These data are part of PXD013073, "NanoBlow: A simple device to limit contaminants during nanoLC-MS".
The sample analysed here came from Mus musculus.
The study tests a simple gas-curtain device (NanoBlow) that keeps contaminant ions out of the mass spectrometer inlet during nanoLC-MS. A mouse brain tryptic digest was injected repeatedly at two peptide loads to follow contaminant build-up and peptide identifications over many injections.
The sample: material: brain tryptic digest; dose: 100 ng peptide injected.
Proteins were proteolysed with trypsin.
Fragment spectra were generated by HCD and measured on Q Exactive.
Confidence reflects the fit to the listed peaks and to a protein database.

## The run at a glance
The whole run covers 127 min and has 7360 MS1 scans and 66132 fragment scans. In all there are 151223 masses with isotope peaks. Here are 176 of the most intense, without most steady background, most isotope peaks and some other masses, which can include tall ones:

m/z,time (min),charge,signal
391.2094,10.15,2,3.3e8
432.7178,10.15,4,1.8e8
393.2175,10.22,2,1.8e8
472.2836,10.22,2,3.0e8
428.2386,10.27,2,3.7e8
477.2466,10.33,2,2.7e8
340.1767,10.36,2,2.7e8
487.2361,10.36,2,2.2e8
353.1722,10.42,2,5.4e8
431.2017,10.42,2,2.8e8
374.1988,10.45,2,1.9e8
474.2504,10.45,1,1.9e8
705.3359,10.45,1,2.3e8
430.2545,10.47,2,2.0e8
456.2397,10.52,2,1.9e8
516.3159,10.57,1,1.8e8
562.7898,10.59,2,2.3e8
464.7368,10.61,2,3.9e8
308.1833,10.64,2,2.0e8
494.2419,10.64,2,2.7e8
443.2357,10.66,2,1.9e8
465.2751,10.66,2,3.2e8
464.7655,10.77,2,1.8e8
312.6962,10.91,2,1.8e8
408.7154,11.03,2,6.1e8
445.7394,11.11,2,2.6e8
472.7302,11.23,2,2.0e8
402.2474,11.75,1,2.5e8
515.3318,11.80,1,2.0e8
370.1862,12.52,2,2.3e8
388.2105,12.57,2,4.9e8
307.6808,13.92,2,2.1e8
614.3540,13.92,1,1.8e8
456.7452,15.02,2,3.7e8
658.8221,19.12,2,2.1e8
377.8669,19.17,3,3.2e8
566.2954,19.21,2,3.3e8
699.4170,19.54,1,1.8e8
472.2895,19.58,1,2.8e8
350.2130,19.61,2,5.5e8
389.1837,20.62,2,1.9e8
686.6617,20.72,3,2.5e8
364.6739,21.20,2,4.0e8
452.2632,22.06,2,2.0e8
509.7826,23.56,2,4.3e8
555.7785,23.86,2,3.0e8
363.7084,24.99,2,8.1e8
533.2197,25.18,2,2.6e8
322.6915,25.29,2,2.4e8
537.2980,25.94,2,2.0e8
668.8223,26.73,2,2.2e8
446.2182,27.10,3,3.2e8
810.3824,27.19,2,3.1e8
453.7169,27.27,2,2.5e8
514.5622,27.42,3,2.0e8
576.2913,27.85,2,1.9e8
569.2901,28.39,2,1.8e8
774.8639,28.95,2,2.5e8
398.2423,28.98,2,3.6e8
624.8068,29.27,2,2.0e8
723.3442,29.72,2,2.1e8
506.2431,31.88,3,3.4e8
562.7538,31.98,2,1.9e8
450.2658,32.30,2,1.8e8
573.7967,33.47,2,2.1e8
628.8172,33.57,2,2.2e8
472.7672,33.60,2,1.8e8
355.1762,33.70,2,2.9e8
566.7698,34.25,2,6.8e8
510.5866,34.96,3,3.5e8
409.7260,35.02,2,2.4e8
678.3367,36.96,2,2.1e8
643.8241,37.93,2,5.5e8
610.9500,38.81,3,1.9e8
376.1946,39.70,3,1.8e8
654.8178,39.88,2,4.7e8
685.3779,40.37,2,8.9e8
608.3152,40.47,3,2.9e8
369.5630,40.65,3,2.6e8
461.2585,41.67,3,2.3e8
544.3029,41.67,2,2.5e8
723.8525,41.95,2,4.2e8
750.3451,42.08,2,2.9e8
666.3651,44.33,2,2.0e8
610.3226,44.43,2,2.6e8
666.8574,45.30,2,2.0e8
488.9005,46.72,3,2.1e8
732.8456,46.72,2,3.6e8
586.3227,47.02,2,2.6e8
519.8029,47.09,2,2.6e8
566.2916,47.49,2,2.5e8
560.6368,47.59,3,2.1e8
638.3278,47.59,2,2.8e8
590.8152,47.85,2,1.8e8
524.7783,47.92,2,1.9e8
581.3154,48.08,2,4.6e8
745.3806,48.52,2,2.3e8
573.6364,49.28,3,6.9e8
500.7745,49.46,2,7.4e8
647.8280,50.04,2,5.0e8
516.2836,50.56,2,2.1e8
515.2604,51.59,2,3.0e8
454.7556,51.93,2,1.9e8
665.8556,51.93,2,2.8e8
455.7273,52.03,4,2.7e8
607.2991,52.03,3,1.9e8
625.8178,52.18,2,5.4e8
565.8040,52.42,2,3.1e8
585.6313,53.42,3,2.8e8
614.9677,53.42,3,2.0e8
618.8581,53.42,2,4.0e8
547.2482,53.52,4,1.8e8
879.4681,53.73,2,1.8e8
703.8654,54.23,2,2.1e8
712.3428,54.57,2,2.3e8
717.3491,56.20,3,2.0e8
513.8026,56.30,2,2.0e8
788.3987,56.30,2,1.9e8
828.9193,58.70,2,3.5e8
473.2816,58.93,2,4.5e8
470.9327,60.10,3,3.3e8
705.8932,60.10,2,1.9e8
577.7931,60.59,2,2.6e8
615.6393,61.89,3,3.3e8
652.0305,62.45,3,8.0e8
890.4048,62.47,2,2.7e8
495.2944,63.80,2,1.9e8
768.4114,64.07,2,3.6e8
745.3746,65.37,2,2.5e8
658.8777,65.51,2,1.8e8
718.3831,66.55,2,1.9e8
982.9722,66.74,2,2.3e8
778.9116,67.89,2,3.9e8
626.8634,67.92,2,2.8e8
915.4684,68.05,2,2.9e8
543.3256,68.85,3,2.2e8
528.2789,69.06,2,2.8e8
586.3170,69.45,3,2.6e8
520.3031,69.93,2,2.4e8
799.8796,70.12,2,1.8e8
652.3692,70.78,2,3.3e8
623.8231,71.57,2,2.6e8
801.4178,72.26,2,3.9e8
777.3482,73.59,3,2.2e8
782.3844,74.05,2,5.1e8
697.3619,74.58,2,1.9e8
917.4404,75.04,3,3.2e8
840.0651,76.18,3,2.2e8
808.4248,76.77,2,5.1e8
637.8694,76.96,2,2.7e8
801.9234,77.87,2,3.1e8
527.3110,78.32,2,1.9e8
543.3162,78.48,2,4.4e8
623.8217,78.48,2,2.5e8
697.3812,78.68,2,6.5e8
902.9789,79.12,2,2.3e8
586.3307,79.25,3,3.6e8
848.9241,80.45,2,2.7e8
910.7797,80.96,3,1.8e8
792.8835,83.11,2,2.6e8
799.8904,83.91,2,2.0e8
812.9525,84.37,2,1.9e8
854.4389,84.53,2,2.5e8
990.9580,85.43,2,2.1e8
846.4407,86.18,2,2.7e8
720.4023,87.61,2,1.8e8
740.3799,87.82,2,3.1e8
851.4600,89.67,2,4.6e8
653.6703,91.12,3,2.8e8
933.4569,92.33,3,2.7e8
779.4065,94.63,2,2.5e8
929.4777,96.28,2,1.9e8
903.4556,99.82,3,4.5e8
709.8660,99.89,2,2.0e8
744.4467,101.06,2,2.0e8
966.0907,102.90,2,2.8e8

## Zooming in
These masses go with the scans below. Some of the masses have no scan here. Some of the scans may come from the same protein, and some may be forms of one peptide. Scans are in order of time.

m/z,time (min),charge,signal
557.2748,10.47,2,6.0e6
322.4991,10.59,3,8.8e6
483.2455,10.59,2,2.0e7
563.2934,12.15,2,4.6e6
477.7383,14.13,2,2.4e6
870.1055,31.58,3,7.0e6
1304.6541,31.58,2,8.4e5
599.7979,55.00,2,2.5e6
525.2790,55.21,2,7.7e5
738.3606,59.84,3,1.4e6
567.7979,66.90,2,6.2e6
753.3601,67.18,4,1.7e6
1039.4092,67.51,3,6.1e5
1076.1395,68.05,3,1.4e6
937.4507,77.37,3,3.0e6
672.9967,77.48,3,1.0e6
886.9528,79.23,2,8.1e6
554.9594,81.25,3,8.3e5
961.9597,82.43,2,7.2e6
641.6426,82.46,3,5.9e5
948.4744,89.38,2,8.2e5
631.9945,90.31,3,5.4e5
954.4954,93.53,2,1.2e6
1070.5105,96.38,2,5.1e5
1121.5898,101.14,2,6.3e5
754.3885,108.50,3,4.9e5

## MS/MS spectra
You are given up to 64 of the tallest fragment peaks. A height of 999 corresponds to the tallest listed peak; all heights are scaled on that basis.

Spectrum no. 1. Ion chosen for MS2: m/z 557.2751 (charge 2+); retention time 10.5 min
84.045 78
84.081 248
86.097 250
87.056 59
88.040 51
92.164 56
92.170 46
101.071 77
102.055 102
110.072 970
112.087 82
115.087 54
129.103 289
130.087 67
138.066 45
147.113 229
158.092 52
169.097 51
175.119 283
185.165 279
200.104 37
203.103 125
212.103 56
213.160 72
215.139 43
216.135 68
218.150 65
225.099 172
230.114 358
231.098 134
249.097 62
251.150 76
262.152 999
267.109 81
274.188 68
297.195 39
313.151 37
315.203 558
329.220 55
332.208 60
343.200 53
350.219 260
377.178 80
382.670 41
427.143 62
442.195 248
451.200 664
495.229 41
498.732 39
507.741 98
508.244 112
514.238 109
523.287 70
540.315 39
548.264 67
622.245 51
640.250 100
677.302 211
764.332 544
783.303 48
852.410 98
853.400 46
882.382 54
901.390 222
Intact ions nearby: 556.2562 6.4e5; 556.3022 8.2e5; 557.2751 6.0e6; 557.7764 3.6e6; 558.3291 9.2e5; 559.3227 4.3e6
Peptide matches:
* VLHSYHDSR: firm
From: Septin-6 (Septin6, Q9R1T4)
Matched peaks:
m/z 86.097: immonium L/I
m/z 88.040: immonium D
m/z 110.072: immonium H
m/z 112.087: immonium R-NH3
m/z 158.092: y1-NH3
m/z 175.119: y1
m/z 185.165: a2
m/z 213.160: b2
m/z 225.099: HS internal
m/z 251.150: LH internal
m/z 262.152: y2
m/z 332.208: b3-H2O
m/z 350.219: b3
m/z 377.178: y3
m/z 382.670: y6++
m/z 442.195: y7-H2O++
m/z 451.200: y7++
m/z 498.732: y8-H2O++
m/z 507.741: y8++
m/z 508.244: y8++ isotope
m/z 514.238: y4
m/z 677.302: y5
m/z 764.332: y6
m/z 901.390: y7

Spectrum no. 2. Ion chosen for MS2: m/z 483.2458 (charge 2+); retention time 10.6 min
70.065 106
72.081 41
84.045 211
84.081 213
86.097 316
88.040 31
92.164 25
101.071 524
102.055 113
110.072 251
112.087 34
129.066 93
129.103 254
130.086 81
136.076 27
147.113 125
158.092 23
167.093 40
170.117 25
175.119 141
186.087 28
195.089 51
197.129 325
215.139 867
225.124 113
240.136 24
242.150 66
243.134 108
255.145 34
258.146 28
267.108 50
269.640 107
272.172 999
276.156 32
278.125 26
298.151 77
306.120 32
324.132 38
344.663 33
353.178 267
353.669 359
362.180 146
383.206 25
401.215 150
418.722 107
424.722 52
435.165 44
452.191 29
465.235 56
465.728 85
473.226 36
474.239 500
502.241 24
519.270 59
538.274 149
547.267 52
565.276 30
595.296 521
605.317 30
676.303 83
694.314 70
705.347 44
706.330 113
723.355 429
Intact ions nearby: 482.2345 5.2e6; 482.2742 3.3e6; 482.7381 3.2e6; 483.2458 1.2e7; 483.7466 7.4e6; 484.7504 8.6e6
Peptide matches:
* EIQGHEPR: firm
From: Spectrin beta chain (Sptbn2, Q68FG2)
Matched peaks:
m/z 70.065: immonium P
m/z 84.045: immonium E-H2O
m/z 86.097: immonium L/I
m/z 101.071: immonium Q
m/z 102.055: a1
m/z 110.072: immonium H
m/z 112.087: immonium R-NH3
m/z 158.092: y1-NH3
m/z 167.093: GH-CO internal
m/z 175.119: y1
m/z 186.087: QG internal
m/z 195.089: GH internal
m/z 215.139: a2
m/z 225.124: b2-H2O
m/z 242.150: IQ internal
m/z 243.134: b2
m/z 255.145: y2-NH3
m/z 267.108: HE internal
m/z 269.640: y4++
m/z 272.172: y2
m/z 298.151: y5++
m/z 306.120: GHE-H2O internal
m/z 324.132: GHE internal
m/z 353.669: y6-NH3++
m/z 362.180: y6++
m/z 383.206: y3-H2O
m/z 401.215: y3
m/z 418.722: y7++
m/z 452.191: QGHE internal
m/z 474.239: prec-H2O++
m/z 538.274: y4
m/z 547.267: b5-H2O
m/z 565.276: b5
m/z 595.296: y5
m/z 676.303: b6-H2O
m/z 694.314: b6
m/z 705.347: y6-H2O
m/z 706.330: y6-NH3
m/z 723.355: y6

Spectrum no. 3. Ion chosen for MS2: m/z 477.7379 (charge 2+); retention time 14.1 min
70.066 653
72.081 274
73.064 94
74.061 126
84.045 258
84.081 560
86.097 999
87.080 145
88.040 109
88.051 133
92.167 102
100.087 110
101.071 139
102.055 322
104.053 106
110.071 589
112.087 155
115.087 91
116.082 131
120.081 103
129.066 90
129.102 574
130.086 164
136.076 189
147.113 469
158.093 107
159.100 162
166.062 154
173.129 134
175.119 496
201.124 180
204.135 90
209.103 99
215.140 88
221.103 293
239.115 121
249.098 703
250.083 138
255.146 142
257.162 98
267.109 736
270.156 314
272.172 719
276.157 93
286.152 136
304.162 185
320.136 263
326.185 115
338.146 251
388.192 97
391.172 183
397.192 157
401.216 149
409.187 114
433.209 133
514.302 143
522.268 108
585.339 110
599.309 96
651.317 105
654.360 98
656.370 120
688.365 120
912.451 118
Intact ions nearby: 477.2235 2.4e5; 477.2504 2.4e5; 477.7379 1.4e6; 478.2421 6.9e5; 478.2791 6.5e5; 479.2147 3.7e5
Peptide matches:
* AHEAELER: good
From: Rho GTPase-activating protein 10 (Arhgap10, Q6Y5D8)
Matched peaks:
m/z 84.045: immonium E-H2O
m/z 86.097: immonium L/I
m/z 102.055: immonium E
m/z 110.071: immonium H
m/z 112.087: immonium R-NH3
m/z 158.093: y1-NH3
m/z 175.119: y1
m/z 209.103: b2
m/z 286.152: y2-H2O
m/z 304.162: y2
m/z 320.136: b3-H2O
m/z 338.146: b3
m/z 391.172: b4-H2O
m/z 409.187: b4
m/z 433.209: y7-H2O++
m/z 651.317: b6

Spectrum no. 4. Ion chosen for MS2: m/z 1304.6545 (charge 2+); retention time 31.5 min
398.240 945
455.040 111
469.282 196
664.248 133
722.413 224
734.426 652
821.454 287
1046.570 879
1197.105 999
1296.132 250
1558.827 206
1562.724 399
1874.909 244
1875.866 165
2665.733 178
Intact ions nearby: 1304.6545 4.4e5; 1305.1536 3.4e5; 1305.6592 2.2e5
Peptide matches:
* GGTPPQQQQQQQQQPGASPPAAPGPK: good
From: Glutaminase kidney isoform, mitochondrial (Gls, D3Z7P3)
Matched peaks:
m/z 398.240: y4
m/z 469.282: y5
m/z 734.426: y8
m/z 821.454: y9
m/z 1046.570: y12
m/z 1197.105: y23++
m/z 1296.132: prec-NH3++
m/z 1558.827: y16
m/z 1562.724: b14
m/z 1874.909: b18

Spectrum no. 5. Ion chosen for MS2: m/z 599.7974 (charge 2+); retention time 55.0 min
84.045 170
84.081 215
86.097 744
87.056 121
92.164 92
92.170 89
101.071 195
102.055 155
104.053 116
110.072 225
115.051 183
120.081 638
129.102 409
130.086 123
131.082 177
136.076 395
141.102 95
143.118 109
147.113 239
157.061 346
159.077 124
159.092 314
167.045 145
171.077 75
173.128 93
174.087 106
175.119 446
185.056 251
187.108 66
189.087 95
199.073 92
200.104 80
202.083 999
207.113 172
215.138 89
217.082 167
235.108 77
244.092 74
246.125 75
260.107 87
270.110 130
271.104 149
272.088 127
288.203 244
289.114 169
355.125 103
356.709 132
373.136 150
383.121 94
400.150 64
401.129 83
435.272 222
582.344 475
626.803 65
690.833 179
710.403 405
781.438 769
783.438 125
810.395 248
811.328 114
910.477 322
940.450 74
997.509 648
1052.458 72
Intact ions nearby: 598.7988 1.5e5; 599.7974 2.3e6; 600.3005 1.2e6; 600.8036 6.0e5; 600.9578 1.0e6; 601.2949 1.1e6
Peptide matches:
* SNSEAQFFLR: firm
From: Contactin-associated protein 1 (Cntnap1, O54991)
Matched peaks:
m/z 84.045: immonium E-H2O
m/z 86.097: immonium L/I
m/z 87.056: immonium N
m/z 101.071: immonium Q
m/z 102.055: immonium E
m/z 120.081: immonium F
m/z 174.087: a2
m/z 175.119: y1
m/z 185.056: b2-NH3
m/z 189.087: SE-CO internal
m/z 199.073: SE-H2O internal
m/z 200.104: AQ internal
m/z 202.083: b2
m/z 217.082: SE internal
m/z 271.104: b3-H2O
m/z 272.088: b3-NH3
m/z 288.203: y2
m/z 289.114: b3
m/z 400.150: b4-H2O
m/z 401.129: b4-NH3
m/z 435.272: y3
m/z 582.344: y4
m/z 710.403: y5
m/z 781.438: y6
m/z 910.477: y7
m/z 997.509: y8

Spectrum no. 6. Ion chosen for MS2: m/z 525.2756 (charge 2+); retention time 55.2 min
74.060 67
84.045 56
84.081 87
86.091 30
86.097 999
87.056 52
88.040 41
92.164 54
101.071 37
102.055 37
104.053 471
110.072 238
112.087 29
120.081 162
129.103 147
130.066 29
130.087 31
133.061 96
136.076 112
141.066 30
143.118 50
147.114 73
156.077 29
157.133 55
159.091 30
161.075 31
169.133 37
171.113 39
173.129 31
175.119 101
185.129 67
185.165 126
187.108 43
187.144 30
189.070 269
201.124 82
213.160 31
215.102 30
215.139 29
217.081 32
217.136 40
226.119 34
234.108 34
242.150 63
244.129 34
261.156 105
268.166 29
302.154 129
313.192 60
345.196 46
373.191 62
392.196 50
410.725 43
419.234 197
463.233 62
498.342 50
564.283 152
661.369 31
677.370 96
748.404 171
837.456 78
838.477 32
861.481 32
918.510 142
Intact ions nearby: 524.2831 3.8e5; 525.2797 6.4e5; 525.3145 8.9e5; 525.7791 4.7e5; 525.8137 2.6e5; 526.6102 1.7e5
Peptide matches:
* MGLALTAMNK: good
From: Small glutamine-rich tetratricopeptide repeat-containing protein beta (Sgtb, Q8VD33)
Matched peaks:
m/z 74.060: immonium T
m/z 84.081: immonium K-NH3
m/z 86.097: immonium L/I
m/z 87.056: immonium N
m/z 104.053: immonium M
m/z 129.103: y1-H2O
m/z 130.087: y1-NH3
m/z 143.118: GL-CO internal
m/z 147.114: y1
m/z 157.133: LA-CO internal
m/z 161.075: a2
m/z 171.113: GL internal
m/z 185.129: LA internal
m/z 187.144: LT-CO internal
m/z 189.070: b2
m/z 215.139: LT internal
m/z 242.150: GLA internal
m/z 244.129: y2-NH3
m/z 261.156: y2
m/z 302.154: b3
m/z 345.196: a4
m/z 373.191: b4
m/z 392.196: y3
m/z 463.233: y4
m/z 564.283: y5
m/z 677.370: y6
m/z 748.404: y7
m/z 861.481: y8
m/z 918.510: y9

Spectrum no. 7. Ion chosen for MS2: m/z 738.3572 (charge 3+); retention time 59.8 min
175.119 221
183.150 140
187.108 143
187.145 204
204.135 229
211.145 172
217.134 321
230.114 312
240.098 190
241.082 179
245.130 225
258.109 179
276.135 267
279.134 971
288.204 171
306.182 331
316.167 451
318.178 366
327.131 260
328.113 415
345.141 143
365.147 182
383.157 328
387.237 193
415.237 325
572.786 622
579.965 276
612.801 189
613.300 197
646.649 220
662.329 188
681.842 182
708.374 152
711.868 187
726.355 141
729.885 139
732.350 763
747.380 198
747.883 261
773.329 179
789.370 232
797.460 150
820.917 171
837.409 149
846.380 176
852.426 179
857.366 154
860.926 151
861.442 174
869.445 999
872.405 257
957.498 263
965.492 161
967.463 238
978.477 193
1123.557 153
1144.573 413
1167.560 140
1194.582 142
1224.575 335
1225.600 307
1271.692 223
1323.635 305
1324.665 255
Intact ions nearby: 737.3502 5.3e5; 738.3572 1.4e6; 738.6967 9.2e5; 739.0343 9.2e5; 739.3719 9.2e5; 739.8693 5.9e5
Peptide matches:
* QESMPFAVVGSDKEYQVNGK: firm
From: Neuronal-specific septin-3 (Septin3, Q9Z1S5)
Matched peaks:
m/z 187.108: y2-NH3
m/z 204.135: y2
m/z 217.134: PF-CO internal
m/z 230.114: a2
m/z 240.098: b2-H2O
m/z 241.082: b2-NH3
m/z 245.130: PF internal
m/z 258.109: b2
m/z 316.167: PFA internal
m/z 318.178: y3
m/z 327.131: b3-H2O
m/z 328.113: b3-NH3
m/z 345.141: b3
m/z 415.237: PFAV internal
m/z 612.801: y11++
m/z 613.300: y11++ isotope
m/z 662.329: y12++
m/z 708.374: y6
m/z 711.868: y13++
m/z 732.350: prec-H2O+++
m/z 747.380: y14++
m/z 747.883: y14++ isotope
m/z 773.329: b7-H2O
m/z 820.917: y15++
m/z 837.409: y7
m/z 860.926: y16-NH3++
m/z 869.445: y16++
m/z 872.405: b8-H2O
m/z 965.492: y8
m/z 978.477: y18++
m/z 1167.560: y10
m/z 1224.575: y11
m/z 1323.635: y12

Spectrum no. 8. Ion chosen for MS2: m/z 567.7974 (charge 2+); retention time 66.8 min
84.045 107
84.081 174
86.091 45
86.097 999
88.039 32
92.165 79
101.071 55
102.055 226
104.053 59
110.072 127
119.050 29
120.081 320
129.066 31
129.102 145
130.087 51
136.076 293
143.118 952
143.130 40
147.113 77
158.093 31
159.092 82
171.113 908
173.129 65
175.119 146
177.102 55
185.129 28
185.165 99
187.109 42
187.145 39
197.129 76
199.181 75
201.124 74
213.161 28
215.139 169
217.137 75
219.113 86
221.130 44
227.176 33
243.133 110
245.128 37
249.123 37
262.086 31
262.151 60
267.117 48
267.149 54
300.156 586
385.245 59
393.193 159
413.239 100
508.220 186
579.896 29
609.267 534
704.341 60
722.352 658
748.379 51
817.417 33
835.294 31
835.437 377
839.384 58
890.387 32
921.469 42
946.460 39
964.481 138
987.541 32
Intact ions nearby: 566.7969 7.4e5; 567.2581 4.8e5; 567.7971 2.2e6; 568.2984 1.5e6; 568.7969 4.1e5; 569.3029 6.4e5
Peptide matches:
* GLEILTDMSR: firm
From: T-complex protein 1 subunit delta (Cct4, P80315)
Matched peaks:
m/z 84.045: immonium E-H2O
m/z 86.097: immonium L/I
m/z 88.039: immonium D
m/z 102.055: immonium E
m/z 104.053: immonium M
m/z 143.118: a2
m/z 158.093: y1-NH3
m/z 171.113: b2
m/z 175.119: y1
m/z 187.145: LT-CO internal
m/z 197.129: LT-H2O internal
m/z 199.181: IL-CO internal
m/z 215.139: LT internal
m/z 227.176: IL internal
m/z 243.133: LE internal
m/z 245.128: y2-NH3
m/z 262.151: y2
m/z 300.156: b3
m/z 385.245: a4
m/z 393.193: y3
m/z 413.239: b4
m/z 508.220: y4
m/z 609.267: y5
m/z 704.341: y6-H2O
m/z 722.352: y6
m/z 835.437: y7
m/z 946.460: y8-H2O
m/z 964.481: y8

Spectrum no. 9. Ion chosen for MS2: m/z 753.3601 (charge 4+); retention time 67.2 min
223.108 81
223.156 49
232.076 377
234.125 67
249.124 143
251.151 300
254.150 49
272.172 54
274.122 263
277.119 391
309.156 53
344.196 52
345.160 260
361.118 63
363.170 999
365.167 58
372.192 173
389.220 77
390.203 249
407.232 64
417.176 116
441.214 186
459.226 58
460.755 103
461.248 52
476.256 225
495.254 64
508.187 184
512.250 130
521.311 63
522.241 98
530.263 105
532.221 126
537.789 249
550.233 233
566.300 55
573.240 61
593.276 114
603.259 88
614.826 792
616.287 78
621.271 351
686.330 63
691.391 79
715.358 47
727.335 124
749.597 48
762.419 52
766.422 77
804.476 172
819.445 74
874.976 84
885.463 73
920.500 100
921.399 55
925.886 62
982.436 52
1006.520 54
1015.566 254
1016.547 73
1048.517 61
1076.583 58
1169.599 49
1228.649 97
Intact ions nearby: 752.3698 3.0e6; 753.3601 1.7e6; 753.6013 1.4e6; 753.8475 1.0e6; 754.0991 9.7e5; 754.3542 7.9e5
Peptide matches:
* LHSYSSPTFC[Carbamidomethyl]DHC[Carbamidomethyl]GSLLYGLVHQGM[Oxidation]K: tentative
From: Protein kinase C gamma type (Prkcg, P63318), if the peptide is right
Matched peaks:
m/z 223.156: a2
m/z 251.151: b2
m/z 277.119: y2-NH3
m/z 616.287: y5
m/z 715.358: y6
m/z 885.463: y8
m/z 1048.517: y9

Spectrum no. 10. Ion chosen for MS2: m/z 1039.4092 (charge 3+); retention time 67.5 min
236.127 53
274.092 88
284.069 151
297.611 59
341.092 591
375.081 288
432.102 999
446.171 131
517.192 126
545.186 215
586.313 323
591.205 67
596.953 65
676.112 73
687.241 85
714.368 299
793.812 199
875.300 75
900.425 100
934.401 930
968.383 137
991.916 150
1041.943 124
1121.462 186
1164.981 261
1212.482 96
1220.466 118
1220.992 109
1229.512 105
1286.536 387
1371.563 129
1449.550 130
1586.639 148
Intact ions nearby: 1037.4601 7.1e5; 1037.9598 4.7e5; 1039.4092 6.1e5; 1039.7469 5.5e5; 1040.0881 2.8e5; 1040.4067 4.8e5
Peptide matches:
* C[Pyro-carbamidomethyl]AC[Carbamidomethyl]GLDQSC[Carbamidomethyl]VDPALHC[Carbamidomethyl]NC[Carbamidomethyl]DADQPQWR: tentative
From: Contactin-associated protein 1 (Cntnap1, O54991), if the peptide is right
Matched peaks:
m/z 375.081: b3
m/z 432.102: b4
m/z 446.171: C[Carbamidomethyl]GLD internal
m/z 517.192: a5
m/z 545.186: b5
m/z 586.313: y4
m/z 714.368: y5
m/z 793.812: y12++
m/z 875.300: b8
m/z 900.425: y7
m/z 934.401: y15++
m/z 991.916: y16++
m/z 1121.462: y18++
m/z 1164.981: y19++
m/z 1286.536: y21++
m/z 1371.563: y23++
m/z 1449.550: y11
m/z 1586.639: y12

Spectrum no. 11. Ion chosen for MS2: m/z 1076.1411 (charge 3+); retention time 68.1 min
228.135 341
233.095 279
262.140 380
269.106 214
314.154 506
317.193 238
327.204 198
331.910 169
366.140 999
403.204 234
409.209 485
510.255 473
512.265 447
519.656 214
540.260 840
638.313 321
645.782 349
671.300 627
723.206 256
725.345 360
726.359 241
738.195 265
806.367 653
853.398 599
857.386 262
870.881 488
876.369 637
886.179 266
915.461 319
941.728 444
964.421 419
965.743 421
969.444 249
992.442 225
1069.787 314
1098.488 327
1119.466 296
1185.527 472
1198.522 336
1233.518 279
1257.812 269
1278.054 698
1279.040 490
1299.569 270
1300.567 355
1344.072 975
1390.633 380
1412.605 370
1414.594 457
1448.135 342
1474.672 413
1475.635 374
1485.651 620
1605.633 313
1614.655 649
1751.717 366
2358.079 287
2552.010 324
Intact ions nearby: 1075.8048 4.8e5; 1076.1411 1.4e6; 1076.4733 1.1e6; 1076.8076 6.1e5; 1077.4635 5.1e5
Peptide matches:
* MTVAHMWFDNQIHEADTTEDQSGATFDK at M+1: good
From: Sodium/potassium-transporting ATPase subunit alpha-2 (Atp1a2, Q6PIE5)
Matched peaks:
m/z 233.095: b2
m/z 262.140: y2
m/z 269.106: HM internal
m/z 314.154: b3-H2O
m/z 403.204: b4
m/z 409.209: y3
m/z 510.255: y4
m/z 512.265: a5
m/z 540.260: b5
m/z 638.313: y6
m/z 671.300: b6
m/z 725.345: y7
m/z 806.367: b13++
m/z 853.398: y8
m/z 857.386: b7
m/z 870.881: b14++
m/z 876.369: y16++
m/z 1069.787: prec-H2O+++
m/z 1119.466: b9
m/z 1198.522: y11
m/z 1233.518: b10
m/z 1278.054: y22++
m/z 1299.569: y12
m/z 1300.567: y12 isotope
m/z 1414.594: y13
m/z 1474.672: b12
m/z 1485.651: y14
m/z 1751.717: y16

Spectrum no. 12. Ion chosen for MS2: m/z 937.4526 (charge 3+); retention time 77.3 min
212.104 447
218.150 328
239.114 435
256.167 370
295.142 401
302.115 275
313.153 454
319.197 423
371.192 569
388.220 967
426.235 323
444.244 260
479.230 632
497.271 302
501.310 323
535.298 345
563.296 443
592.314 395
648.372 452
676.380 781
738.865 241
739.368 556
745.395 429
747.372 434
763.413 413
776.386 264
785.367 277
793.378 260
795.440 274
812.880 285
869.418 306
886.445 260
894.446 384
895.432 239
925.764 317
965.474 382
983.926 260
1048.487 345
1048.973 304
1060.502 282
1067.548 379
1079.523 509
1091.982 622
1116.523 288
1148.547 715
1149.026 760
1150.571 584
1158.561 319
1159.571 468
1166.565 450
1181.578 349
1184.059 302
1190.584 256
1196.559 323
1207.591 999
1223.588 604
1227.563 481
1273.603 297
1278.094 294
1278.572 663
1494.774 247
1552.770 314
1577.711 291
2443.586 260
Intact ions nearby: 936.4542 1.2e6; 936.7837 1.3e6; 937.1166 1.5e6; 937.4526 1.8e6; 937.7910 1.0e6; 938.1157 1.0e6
Peptide matches:
* AALTSALSIQNYHLEC[Carbamidomethyl]TETQAWM[Oxidation]R: good
From: Spectrin beta chain (Sptbn2, Q68FG2)
Matched peaks:
m/z 256.167: b3
m/z 426.235: b5-H2O
m/z 444.244: b5
m/z 497.271: b6-H2O
m/z 1048.487: y16++
m/z 1091.982: y17++
m/z 1116.523: b20++
m/z 1148.547: y18++
m/z 1184.059: y19++
m/z 1227.563: y20++
m/z 1278.094: y21++
m/z 1577.711: y12

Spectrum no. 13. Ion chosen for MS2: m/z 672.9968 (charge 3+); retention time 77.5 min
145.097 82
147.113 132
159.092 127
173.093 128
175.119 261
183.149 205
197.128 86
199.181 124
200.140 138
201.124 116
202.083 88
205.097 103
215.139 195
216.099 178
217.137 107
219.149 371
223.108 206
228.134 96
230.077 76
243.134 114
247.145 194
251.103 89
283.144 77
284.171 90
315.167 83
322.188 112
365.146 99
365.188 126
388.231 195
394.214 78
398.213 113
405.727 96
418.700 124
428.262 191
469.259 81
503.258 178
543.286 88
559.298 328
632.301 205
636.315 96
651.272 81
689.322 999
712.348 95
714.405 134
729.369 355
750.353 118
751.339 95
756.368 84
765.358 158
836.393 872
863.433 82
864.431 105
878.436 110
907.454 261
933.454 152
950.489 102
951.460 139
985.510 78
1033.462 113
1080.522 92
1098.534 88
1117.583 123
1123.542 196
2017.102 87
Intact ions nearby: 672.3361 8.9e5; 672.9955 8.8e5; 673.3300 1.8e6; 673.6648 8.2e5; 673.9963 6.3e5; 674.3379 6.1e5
Peptide matches:
* YSNIMISQFGFPYANHK: firm
From: Exostosin-like 2 (Extl2, Q9ES89)
Matched peaks:
m/z 147.113: y1
m/z 223.108: a2
m/z 251.103: b2
m/z 284.171: y2
m/z 365.146: b3
m/z 365.188: y6++
m/z 398.213: y3
m/z 712.348: y6-NH3
m/z 729.369: y6
m/z 933.454: y8
m/z 1080.522: y9

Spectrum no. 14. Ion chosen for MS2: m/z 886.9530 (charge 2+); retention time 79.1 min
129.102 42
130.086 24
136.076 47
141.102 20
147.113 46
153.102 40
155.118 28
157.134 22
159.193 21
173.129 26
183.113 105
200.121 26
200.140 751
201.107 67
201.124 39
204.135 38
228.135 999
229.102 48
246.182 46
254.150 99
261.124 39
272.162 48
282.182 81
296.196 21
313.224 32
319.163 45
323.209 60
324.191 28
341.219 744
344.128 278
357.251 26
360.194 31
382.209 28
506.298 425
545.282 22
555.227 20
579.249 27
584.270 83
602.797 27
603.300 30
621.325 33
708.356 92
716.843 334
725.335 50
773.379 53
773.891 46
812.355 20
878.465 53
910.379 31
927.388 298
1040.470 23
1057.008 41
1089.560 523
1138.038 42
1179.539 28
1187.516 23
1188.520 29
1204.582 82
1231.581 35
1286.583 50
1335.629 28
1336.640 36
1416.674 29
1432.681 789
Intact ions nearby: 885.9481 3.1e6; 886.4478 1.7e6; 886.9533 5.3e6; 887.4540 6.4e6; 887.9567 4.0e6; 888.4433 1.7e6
Peptide matches:
* NLIPMDPNGLSDPYVK: firm
From: Protein kinase C gamma type (Prkcg, P63318) (or a close relative)
Matched peaks:
m/z 129.102: y1-H2O
m/z 130.086: y1-NH3
m/z 136.076: immonium Y
m/z 147.113: y1
m/z 173.129: LS-CO internal
m/z 183.113: LS-H2O internal
m/z 200.140: a2
m/z 201.107: PM-CO internal
m/z 201.124: LS internal
m/z 228.135: b2
m/z 229.102: PM internal
m/z 246.182: y2
m/z 261.124: PY internal
m/z 313.224: a3
m/z 323.209: b3-H2O
m/z 324.191: b3-NH3
m/z 341.219: b3
m/z 344.128: PMD internal
m/z 360.194: PYV internal
m/z 382.209: PNGL internal
m/z 506.298: y4
m/z 545.282: y10++
m/z 555.227: PMDPN internal
m/z 584.270: PNGLSD internal
m/z 602.797: y11++
m/z 603.300: y11++ isotope
m/z 621.325: y5
m/z 708.356: y6
m/z 716.843: y13++
m/z 773.379: y14++
m/z 878.465: y8
m/z 1089.560: y10
m/z 1204.582: y11
m/z 1335.629: y12
m/z 1336.640: y12 isotope
m/z 1432.681: y13

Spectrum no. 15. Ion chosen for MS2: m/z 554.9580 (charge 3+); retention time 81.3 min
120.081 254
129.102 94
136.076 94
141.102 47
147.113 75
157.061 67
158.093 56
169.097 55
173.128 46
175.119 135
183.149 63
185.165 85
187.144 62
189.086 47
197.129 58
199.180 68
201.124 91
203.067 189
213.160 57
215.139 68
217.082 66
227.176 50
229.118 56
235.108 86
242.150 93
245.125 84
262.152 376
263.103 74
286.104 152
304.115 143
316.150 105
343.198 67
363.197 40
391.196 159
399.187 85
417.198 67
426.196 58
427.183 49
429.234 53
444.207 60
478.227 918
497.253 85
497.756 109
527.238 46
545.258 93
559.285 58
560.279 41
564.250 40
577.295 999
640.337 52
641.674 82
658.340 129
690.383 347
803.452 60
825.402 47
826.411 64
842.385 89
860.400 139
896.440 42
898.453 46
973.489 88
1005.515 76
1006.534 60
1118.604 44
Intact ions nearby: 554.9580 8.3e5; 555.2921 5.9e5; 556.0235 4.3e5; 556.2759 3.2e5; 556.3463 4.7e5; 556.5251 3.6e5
Peptide matches:
* SDTLQISDLLVSESR: firm
From: Microtubule-associated protein 2 (Map2, P20357)
Matched peaks:
m/z 158.093: y1-NH3
m/z 173.128: IS-CO internal
m/z 175.119: y1
m/z 185.165: LV-CO internal
m/z 187.144: TL-CO internal
m/z 189.086: DT-CO internal
m/z 197.129: TL-H2O internal
m/z 199.180: LL-CO internal
m/z 201.124: IS internal
m/z 203.067: b2
m/z 213.160: LV internal
m/z 215.139: TL internal
m/z 217.082: DT internal
m/z 227.176: LL internal
m/z 229.118: DL internal
m/z 242.150: LQ internal
m/z 245.125: y2-NH3
m/z 262.152: y2
m/z 286.104: b3-H2O
m/z 304.115: b3
m/z 316.150: ISD internal
m/z 343.198: TLQ internal
m/z 391.196: y3
m/z 399.187: b4-H2O
m/z 417.198: b4
m/z 429.234: ISDL internal
m/z 444.207: QISD internal
m/z 478.227: y4
m/z 545.258: b5
m/z 559.285: y5-H2O
m/z 577.295: y5
m/z 640.337: b6-H2O
m/z 658.340: b6
m/z 690.383: y6
m/z 842.385: b8-H2O
m/z 860.400: b8
m/z 973.489: b9
m/z 1005.515: y9
m/z 1118.604: y10

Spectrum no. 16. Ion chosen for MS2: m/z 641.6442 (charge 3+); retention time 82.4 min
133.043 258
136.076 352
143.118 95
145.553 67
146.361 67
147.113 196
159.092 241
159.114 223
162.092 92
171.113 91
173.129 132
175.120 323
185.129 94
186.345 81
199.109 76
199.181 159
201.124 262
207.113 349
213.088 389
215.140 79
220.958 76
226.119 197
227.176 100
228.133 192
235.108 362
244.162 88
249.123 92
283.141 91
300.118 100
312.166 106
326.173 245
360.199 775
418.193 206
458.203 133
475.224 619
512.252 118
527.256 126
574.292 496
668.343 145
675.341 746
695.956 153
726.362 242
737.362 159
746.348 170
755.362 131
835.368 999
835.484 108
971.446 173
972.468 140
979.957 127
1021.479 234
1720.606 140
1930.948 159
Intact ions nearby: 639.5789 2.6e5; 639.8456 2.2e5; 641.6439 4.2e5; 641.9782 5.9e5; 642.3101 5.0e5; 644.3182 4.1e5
Peptide matches:
* FSPDLWGVSVC[Carbamidomethyl]TVDGQR: firm
From: Glutaminase kidney isoform, mitochondrial (Gls, D3Z7P3)
Matched peaks:
m/z 133.043: immonium C(cam)
m/z 159.092: immonium W
m/z 173.129: TV-CO internal
m/z 175.120: y1
m/z 201.124: TV internal
m/z 207.113: a2
m/z 213.088: PD internal
m/z 235.108: b2
m/z 300.118: SPD internal
m/z 326.173: PDL internal
m/z 360.199: y3
m/z 418.193: y7++
m/z 458.203: y4-NH3
m/z 475.224: y4
m/z 512.252: PDLW internal
m/z 574.292: y5
m/z 668.343: PDLWGV internal
m/z 675.341: y6
m/z 746.348: b6
m/z 835.368: y7
m/z 971.446: b9-H2O
m/z 1021.479: y9

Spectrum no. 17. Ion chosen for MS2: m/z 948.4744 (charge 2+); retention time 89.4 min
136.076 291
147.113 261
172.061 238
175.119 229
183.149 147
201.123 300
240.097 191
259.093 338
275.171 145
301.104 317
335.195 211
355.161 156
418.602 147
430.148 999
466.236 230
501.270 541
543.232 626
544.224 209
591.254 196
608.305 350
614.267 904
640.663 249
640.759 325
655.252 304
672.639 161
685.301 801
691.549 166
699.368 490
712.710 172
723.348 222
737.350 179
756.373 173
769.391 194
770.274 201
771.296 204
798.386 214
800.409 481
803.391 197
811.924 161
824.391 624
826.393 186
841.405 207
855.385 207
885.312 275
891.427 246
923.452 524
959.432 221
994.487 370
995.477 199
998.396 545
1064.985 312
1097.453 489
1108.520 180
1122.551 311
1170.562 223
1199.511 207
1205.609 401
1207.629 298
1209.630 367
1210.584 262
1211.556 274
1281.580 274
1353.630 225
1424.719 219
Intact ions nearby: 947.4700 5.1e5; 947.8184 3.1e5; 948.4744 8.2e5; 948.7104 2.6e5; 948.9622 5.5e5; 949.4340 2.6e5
Peptide matches:
* SFPISLEQAVTDAAMTSK: firm
From: Microtubule-associated protein 2 (Map2, P20357)
Matched peaks:
m/z 147.113: y1
m/z 335.195: y3
m/z 466.236: y4
m/z 608.305: y6
m/z 723.348: y7
m/z 824.391: y8
m/z 923.452: y9
m/z 994.487: y10
m/z 1122.551: y11

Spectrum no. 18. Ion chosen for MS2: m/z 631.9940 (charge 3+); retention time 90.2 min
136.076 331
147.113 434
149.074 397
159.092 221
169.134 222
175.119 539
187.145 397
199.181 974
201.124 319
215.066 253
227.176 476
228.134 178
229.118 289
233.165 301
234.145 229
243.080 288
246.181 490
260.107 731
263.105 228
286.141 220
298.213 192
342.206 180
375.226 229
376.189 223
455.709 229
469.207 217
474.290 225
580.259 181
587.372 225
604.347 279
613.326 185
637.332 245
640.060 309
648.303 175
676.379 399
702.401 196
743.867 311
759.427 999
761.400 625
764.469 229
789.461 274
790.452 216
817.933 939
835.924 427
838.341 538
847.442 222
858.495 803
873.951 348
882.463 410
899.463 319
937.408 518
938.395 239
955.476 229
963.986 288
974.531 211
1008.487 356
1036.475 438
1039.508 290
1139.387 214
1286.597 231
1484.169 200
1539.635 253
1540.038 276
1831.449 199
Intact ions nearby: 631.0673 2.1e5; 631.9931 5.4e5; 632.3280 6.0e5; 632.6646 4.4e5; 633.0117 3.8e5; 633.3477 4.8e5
Peptide matches:
* MQINAEEVVVGDLVEVK + a sodium ion in place of a proton (+21.982 Da) (site open): good
From: Sodium/potassium-transporting ATPase subunit alpha-2 (Atp1a2, Q6PIE5)
Matched peaks:
m/z 147.113: y1
m/z 243.080: b2-NH3
m/z 246.181: y2
m/z 260.107: b2
m/z 286.141: GDL internal
m/z 298.213: VVV internal
m/z 342.206: LVE internal
m/z 375.226: y3
m/z 474.290: y4
m/z 587.372: y5
m/z 702.401: y6
m/z 759.427: y7
m/z 761.400: y14++
m/z 817.933: y15++
m/z 838.341: b7
m/z 858.495: y8
m/z 937.408: b8
m/z 1008.487: a9
m/z 1036.475: b9

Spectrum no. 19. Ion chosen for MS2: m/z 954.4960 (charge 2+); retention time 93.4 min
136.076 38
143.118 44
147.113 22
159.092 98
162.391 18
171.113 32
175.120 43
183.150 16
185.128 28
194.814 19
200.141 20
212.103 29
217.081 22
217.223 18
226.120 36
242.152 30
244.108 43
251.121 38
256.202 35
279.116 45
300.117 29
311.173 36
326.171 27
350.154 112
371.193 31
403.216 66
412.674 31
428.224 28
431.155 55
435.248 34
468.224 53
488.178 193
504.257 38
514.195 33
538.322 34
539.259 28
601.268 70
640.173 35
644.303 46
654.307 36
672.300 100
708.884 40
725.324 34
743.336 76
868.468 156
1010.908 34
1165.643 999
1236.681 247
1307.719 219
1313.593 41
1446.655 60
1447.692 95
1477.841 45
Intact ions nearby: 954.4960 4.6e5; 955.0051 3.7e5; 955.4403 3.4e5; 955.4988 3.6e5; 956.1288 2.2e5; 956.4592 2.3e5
Peptide matches:
* DEWGLAAPISPGPLTPMR: firm
From: Microtubule-associated protein 2 (Map2, P20357)
Matched peaks:
m/z 143.118: GL-CO internal
m/z 159.092: immonium W
m/z 171.113: GL internal
m/z 175.120: y1
m/z 185.128: LA internal
m/z 217.081: a2
m/z 242.152: GLA internal
m/z 244.108: WG internal
m/z 403.216: y3
m/z 431.155: b3
m/z 488.178: b4
m/z 504.257: y4
m/z 601.268: b5
m/z 644.303: a6
m/z 672.300: b6
m/z 725.324: b7-H2O
m/z 743.336: b7
m/z 868.468: y8
m/z 1165.643: y11
m/z 1236.681: y12
m/z 1307.719: y13
m/z 1477.841: y15

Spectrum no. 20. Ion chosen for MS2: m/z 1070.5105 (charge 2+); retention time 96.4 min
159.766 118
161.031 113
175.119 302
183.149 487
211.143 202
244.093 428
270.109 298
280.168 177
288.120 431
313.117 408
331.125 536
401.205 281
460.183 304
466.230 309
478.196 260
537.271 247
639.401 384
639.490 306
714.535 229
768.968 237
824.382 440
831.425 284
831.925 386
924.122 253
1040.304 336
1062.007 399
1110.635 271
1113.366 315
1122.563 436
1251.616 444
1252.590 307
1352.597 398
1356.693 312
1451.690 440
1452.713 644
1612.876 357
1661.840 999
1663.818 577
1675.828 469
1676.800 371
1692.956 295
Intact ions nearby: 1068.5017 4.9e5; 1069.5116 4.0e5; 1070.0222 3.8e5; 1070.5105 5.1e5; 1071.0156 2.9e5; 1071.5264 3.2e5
Peptide matches:
* QDSFPISLEQAVTDAAMTSK at M+1: good
From: Microtubule-associated protein 2 (Map2, P20357)
Matched peaks:
m/z 244.093: b2
m/z 270.109: TDA-H2O internal
m/z 288.120: TDA internal
m/z 313.117: b3-H2O
m/z 331.125: b3
m/z 460.183: b4-H2O
m/z 466.230: y4
m/z 478.196: b4
m/z 537.271: y5
m/z 824.382: y8
m/z 831.425: y16++
m/z 831.925: y16++ isotope
m/z 1661.840: y16

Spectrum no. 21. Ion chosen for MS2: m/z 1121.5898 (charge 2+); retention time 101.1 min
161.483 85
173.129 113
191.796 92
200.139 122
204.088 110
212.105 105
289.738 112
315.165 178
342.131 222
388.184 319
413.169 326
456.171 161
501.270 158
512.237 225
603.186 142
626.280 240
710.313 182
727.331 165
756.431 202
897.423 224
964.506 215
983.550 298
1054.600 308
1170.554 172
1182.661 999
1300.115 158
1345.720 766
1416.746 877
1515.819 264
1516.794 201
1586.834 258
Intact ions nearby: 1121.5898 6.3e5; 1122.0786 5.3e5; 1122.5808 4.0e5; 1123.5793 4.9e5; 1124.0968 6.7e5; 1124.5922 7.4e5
Peptide matches:
* SINPDEAVAYGAAVQAAILSGD[Dehydrated]K: fair
* SINPDEAVAYGAAVQAAILS[Dehydrated]GDK: speculative
From: Heat shock cognate 71 kDa protein (Hspa8, P63017)
Matched peaks (top candidate):
m/z 173.129: a2
m/z 212.105: NP internal
m/z 315.165: b3
m/z 342.131: PDE internal
m/z 388.184: y4
m/z 413.169: PDEA internal
m/z 456.171: NPDE internal
m/z 501.270: y5
m/z 512.237: PDEAV internal
m/z 727.331: b7
m/z 756.431: y8
m/z 897.423: b9
m/z 964.506: y20++
m/z 983.550: y10
m/z 1054.600: y11
m/z 1170.554: b12-H2O
m/z 1182.661: y13
m/z 1345.720: y14
m/z 1416.746: y15
m/z 1515.819: y16
m/z 1586.834: y17

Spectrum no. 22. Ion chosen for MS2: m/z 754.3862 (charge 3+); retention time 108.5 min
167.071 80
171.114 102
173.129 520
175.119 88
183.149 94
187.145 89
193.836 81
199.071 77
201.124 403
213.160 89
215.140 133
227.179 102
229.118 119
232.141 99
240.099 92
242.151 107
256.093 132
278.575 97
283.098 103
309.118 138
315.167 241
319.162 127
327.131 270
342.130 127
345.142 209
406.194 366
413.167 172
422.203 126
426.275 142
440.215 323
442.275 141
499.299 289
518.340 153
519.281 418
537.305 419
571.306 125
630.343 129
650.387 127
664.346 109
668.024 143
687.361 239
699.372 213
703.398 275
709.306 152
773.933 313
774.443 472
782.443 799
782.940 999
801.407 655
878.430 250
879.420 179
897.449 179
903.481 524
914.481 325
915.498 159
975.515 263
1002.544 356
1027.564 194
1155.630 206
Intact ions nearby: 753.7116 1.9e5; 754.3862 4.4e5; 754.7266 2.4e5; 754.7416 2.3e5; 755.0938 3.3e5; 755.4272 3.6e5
Peptide matches:
* SINPDEAVAYGAAVQ[Deamidated]AAILSGDK: good
From: Heat shock cognate 71 kDa protein (Hspa8, P63017)
Matched peaks:
m/z 173.129: a2
m/z 201.124: b2
m/z 242.151: AVA internal
m/z 315.167: b3
m/z 319.162: y3
m/z 327.131: NPD internal
m/z 342.130: PDE internal
m/z 406.194: y4
m/z 413.167: PDEA internal
m/z 440.215: INPD internal
m/z 519.281: y5
m/z 537.305: y11++
m/z 703.398: y7
m/z 709.306: b7-H2O
m/z 774.443: y8
m/z 879.420: b9-H2O
m/z 903.481: y9
m/z 1002.544: y10

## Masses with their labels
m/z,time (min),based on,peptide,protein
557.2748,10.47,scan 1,VLHSYHDSR,Septin6
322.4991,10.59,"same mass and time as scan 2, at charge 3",EIQGHEPR,Sptbn2
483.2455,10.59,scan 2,EIQGHEPR,Sptbn2
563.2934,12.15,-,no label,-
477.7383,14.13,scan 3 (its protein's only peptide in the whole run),AHEAELER,Arhgap10 (rests on one peptide)
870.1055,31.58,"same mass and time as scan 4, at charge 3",GGTPPQQQQQQQQQPGASPPAAPGPK,Gls
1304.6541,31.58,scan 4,GGTPPQQQQQQQQQPGASPPAAPGPK,Gls
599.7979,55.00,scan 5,SNSEAQFFLR,Cntnap1
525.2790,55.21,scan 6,MGLALTAMNK,Sgtb
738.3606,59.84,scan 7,QESMPFAVVGSDKEYQVNGK,Septin3
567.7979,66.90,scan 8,GLEILTDMSR,Cct4
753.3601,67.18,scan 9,LHSYSSPTFC[Carbamidomethyl]DHC[Carbamidomethyl]GSLLYGLVHQGM[Oxidation]K (uncertain),"Prkcg, if the peptide is right"
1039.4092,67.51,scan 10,C[Pyro-carbamidomethyl]AC[Carbamidomethyl]GLDQSC[Carbamidomethyl]VDPALHC[Carbamidomethyl]NC[Carbamidomethyl]DADQPQWR (only a guess),"Cntnap1, if the peptide is right"
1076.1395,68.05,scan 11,MTVAHMWFDNQIHEADTTEDQSGATFDK at M+1,Atp1a2
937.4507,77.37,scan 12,AALTSALSIQNYHLEC[Carbamidomethyl]TETQAWM[Oxidation]R,Sptbn2
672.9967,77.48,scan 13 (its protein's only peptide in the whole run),YSNIMISQFGFPYANHK,Extl2 (rests on one peptide)
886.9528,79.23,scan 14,NLIPMDPNGLSDPYVK,Prkcg (or a close relative)
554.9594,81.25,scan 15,SDTLQISDLLVSESR,Map2
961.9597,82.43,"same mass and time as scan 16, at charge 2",FSPDLWGVSVC[Carbamidomethyl]TVDGQR,Gls
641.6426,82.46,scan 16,FSPDLWGVSVC[Carbamidomethyl]TVDGQR,Gls
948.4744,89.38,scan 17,SFPISLEQAVTDAAMTSK,Map2
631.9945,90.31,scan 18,MQINAEEVVVGDLVEVK with a sodium ion in place of a proton (+21.982 Da) (unlocalised),Atp1a2
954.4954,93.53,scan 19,DEWGLAAPISPGPLTPMR,Map2
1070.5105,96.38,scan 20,QDSFPISLEQAVTDAAMTSK at M+1,Map2
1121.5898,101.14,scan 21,SINPDEAVAYGAAVQAAILSGD[Dehydrated]K (site uncertain),Hspa8
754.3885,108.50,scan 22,SINPDEAVAYGAAVQ[Deamidated]AAILSGDK,Hspa8

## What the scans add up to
- Scans 2 and 12: 2 peptides of Spectrin beta chain (Sptbn2, Q68FG2). These scans cover residues 952-975 and 1536-1543 of its 2388 residues.
- Scans 4 and 16: 2 peptides of Glutaminase kidney isoform, mitochondrial (Gls, D3Z7P3). These scans cover residues 86-111 and 261-277 of its 674 residues.
- Scans 11 and 18: 2 peptides of Sodium/potassium-transporting ATPase subunit alpha-2 (Atp1a2, Q6PIE5). These scans cover residues 176-192 and 384-411 of its 1020 residues.
- Scans 15, 17, 19 and 20: 4 peptides of Microtubule-associated protein 2 (Map2, P20357). These scans cover residues 274-291, 494-513 and 1258-1272 of its 1828 residues.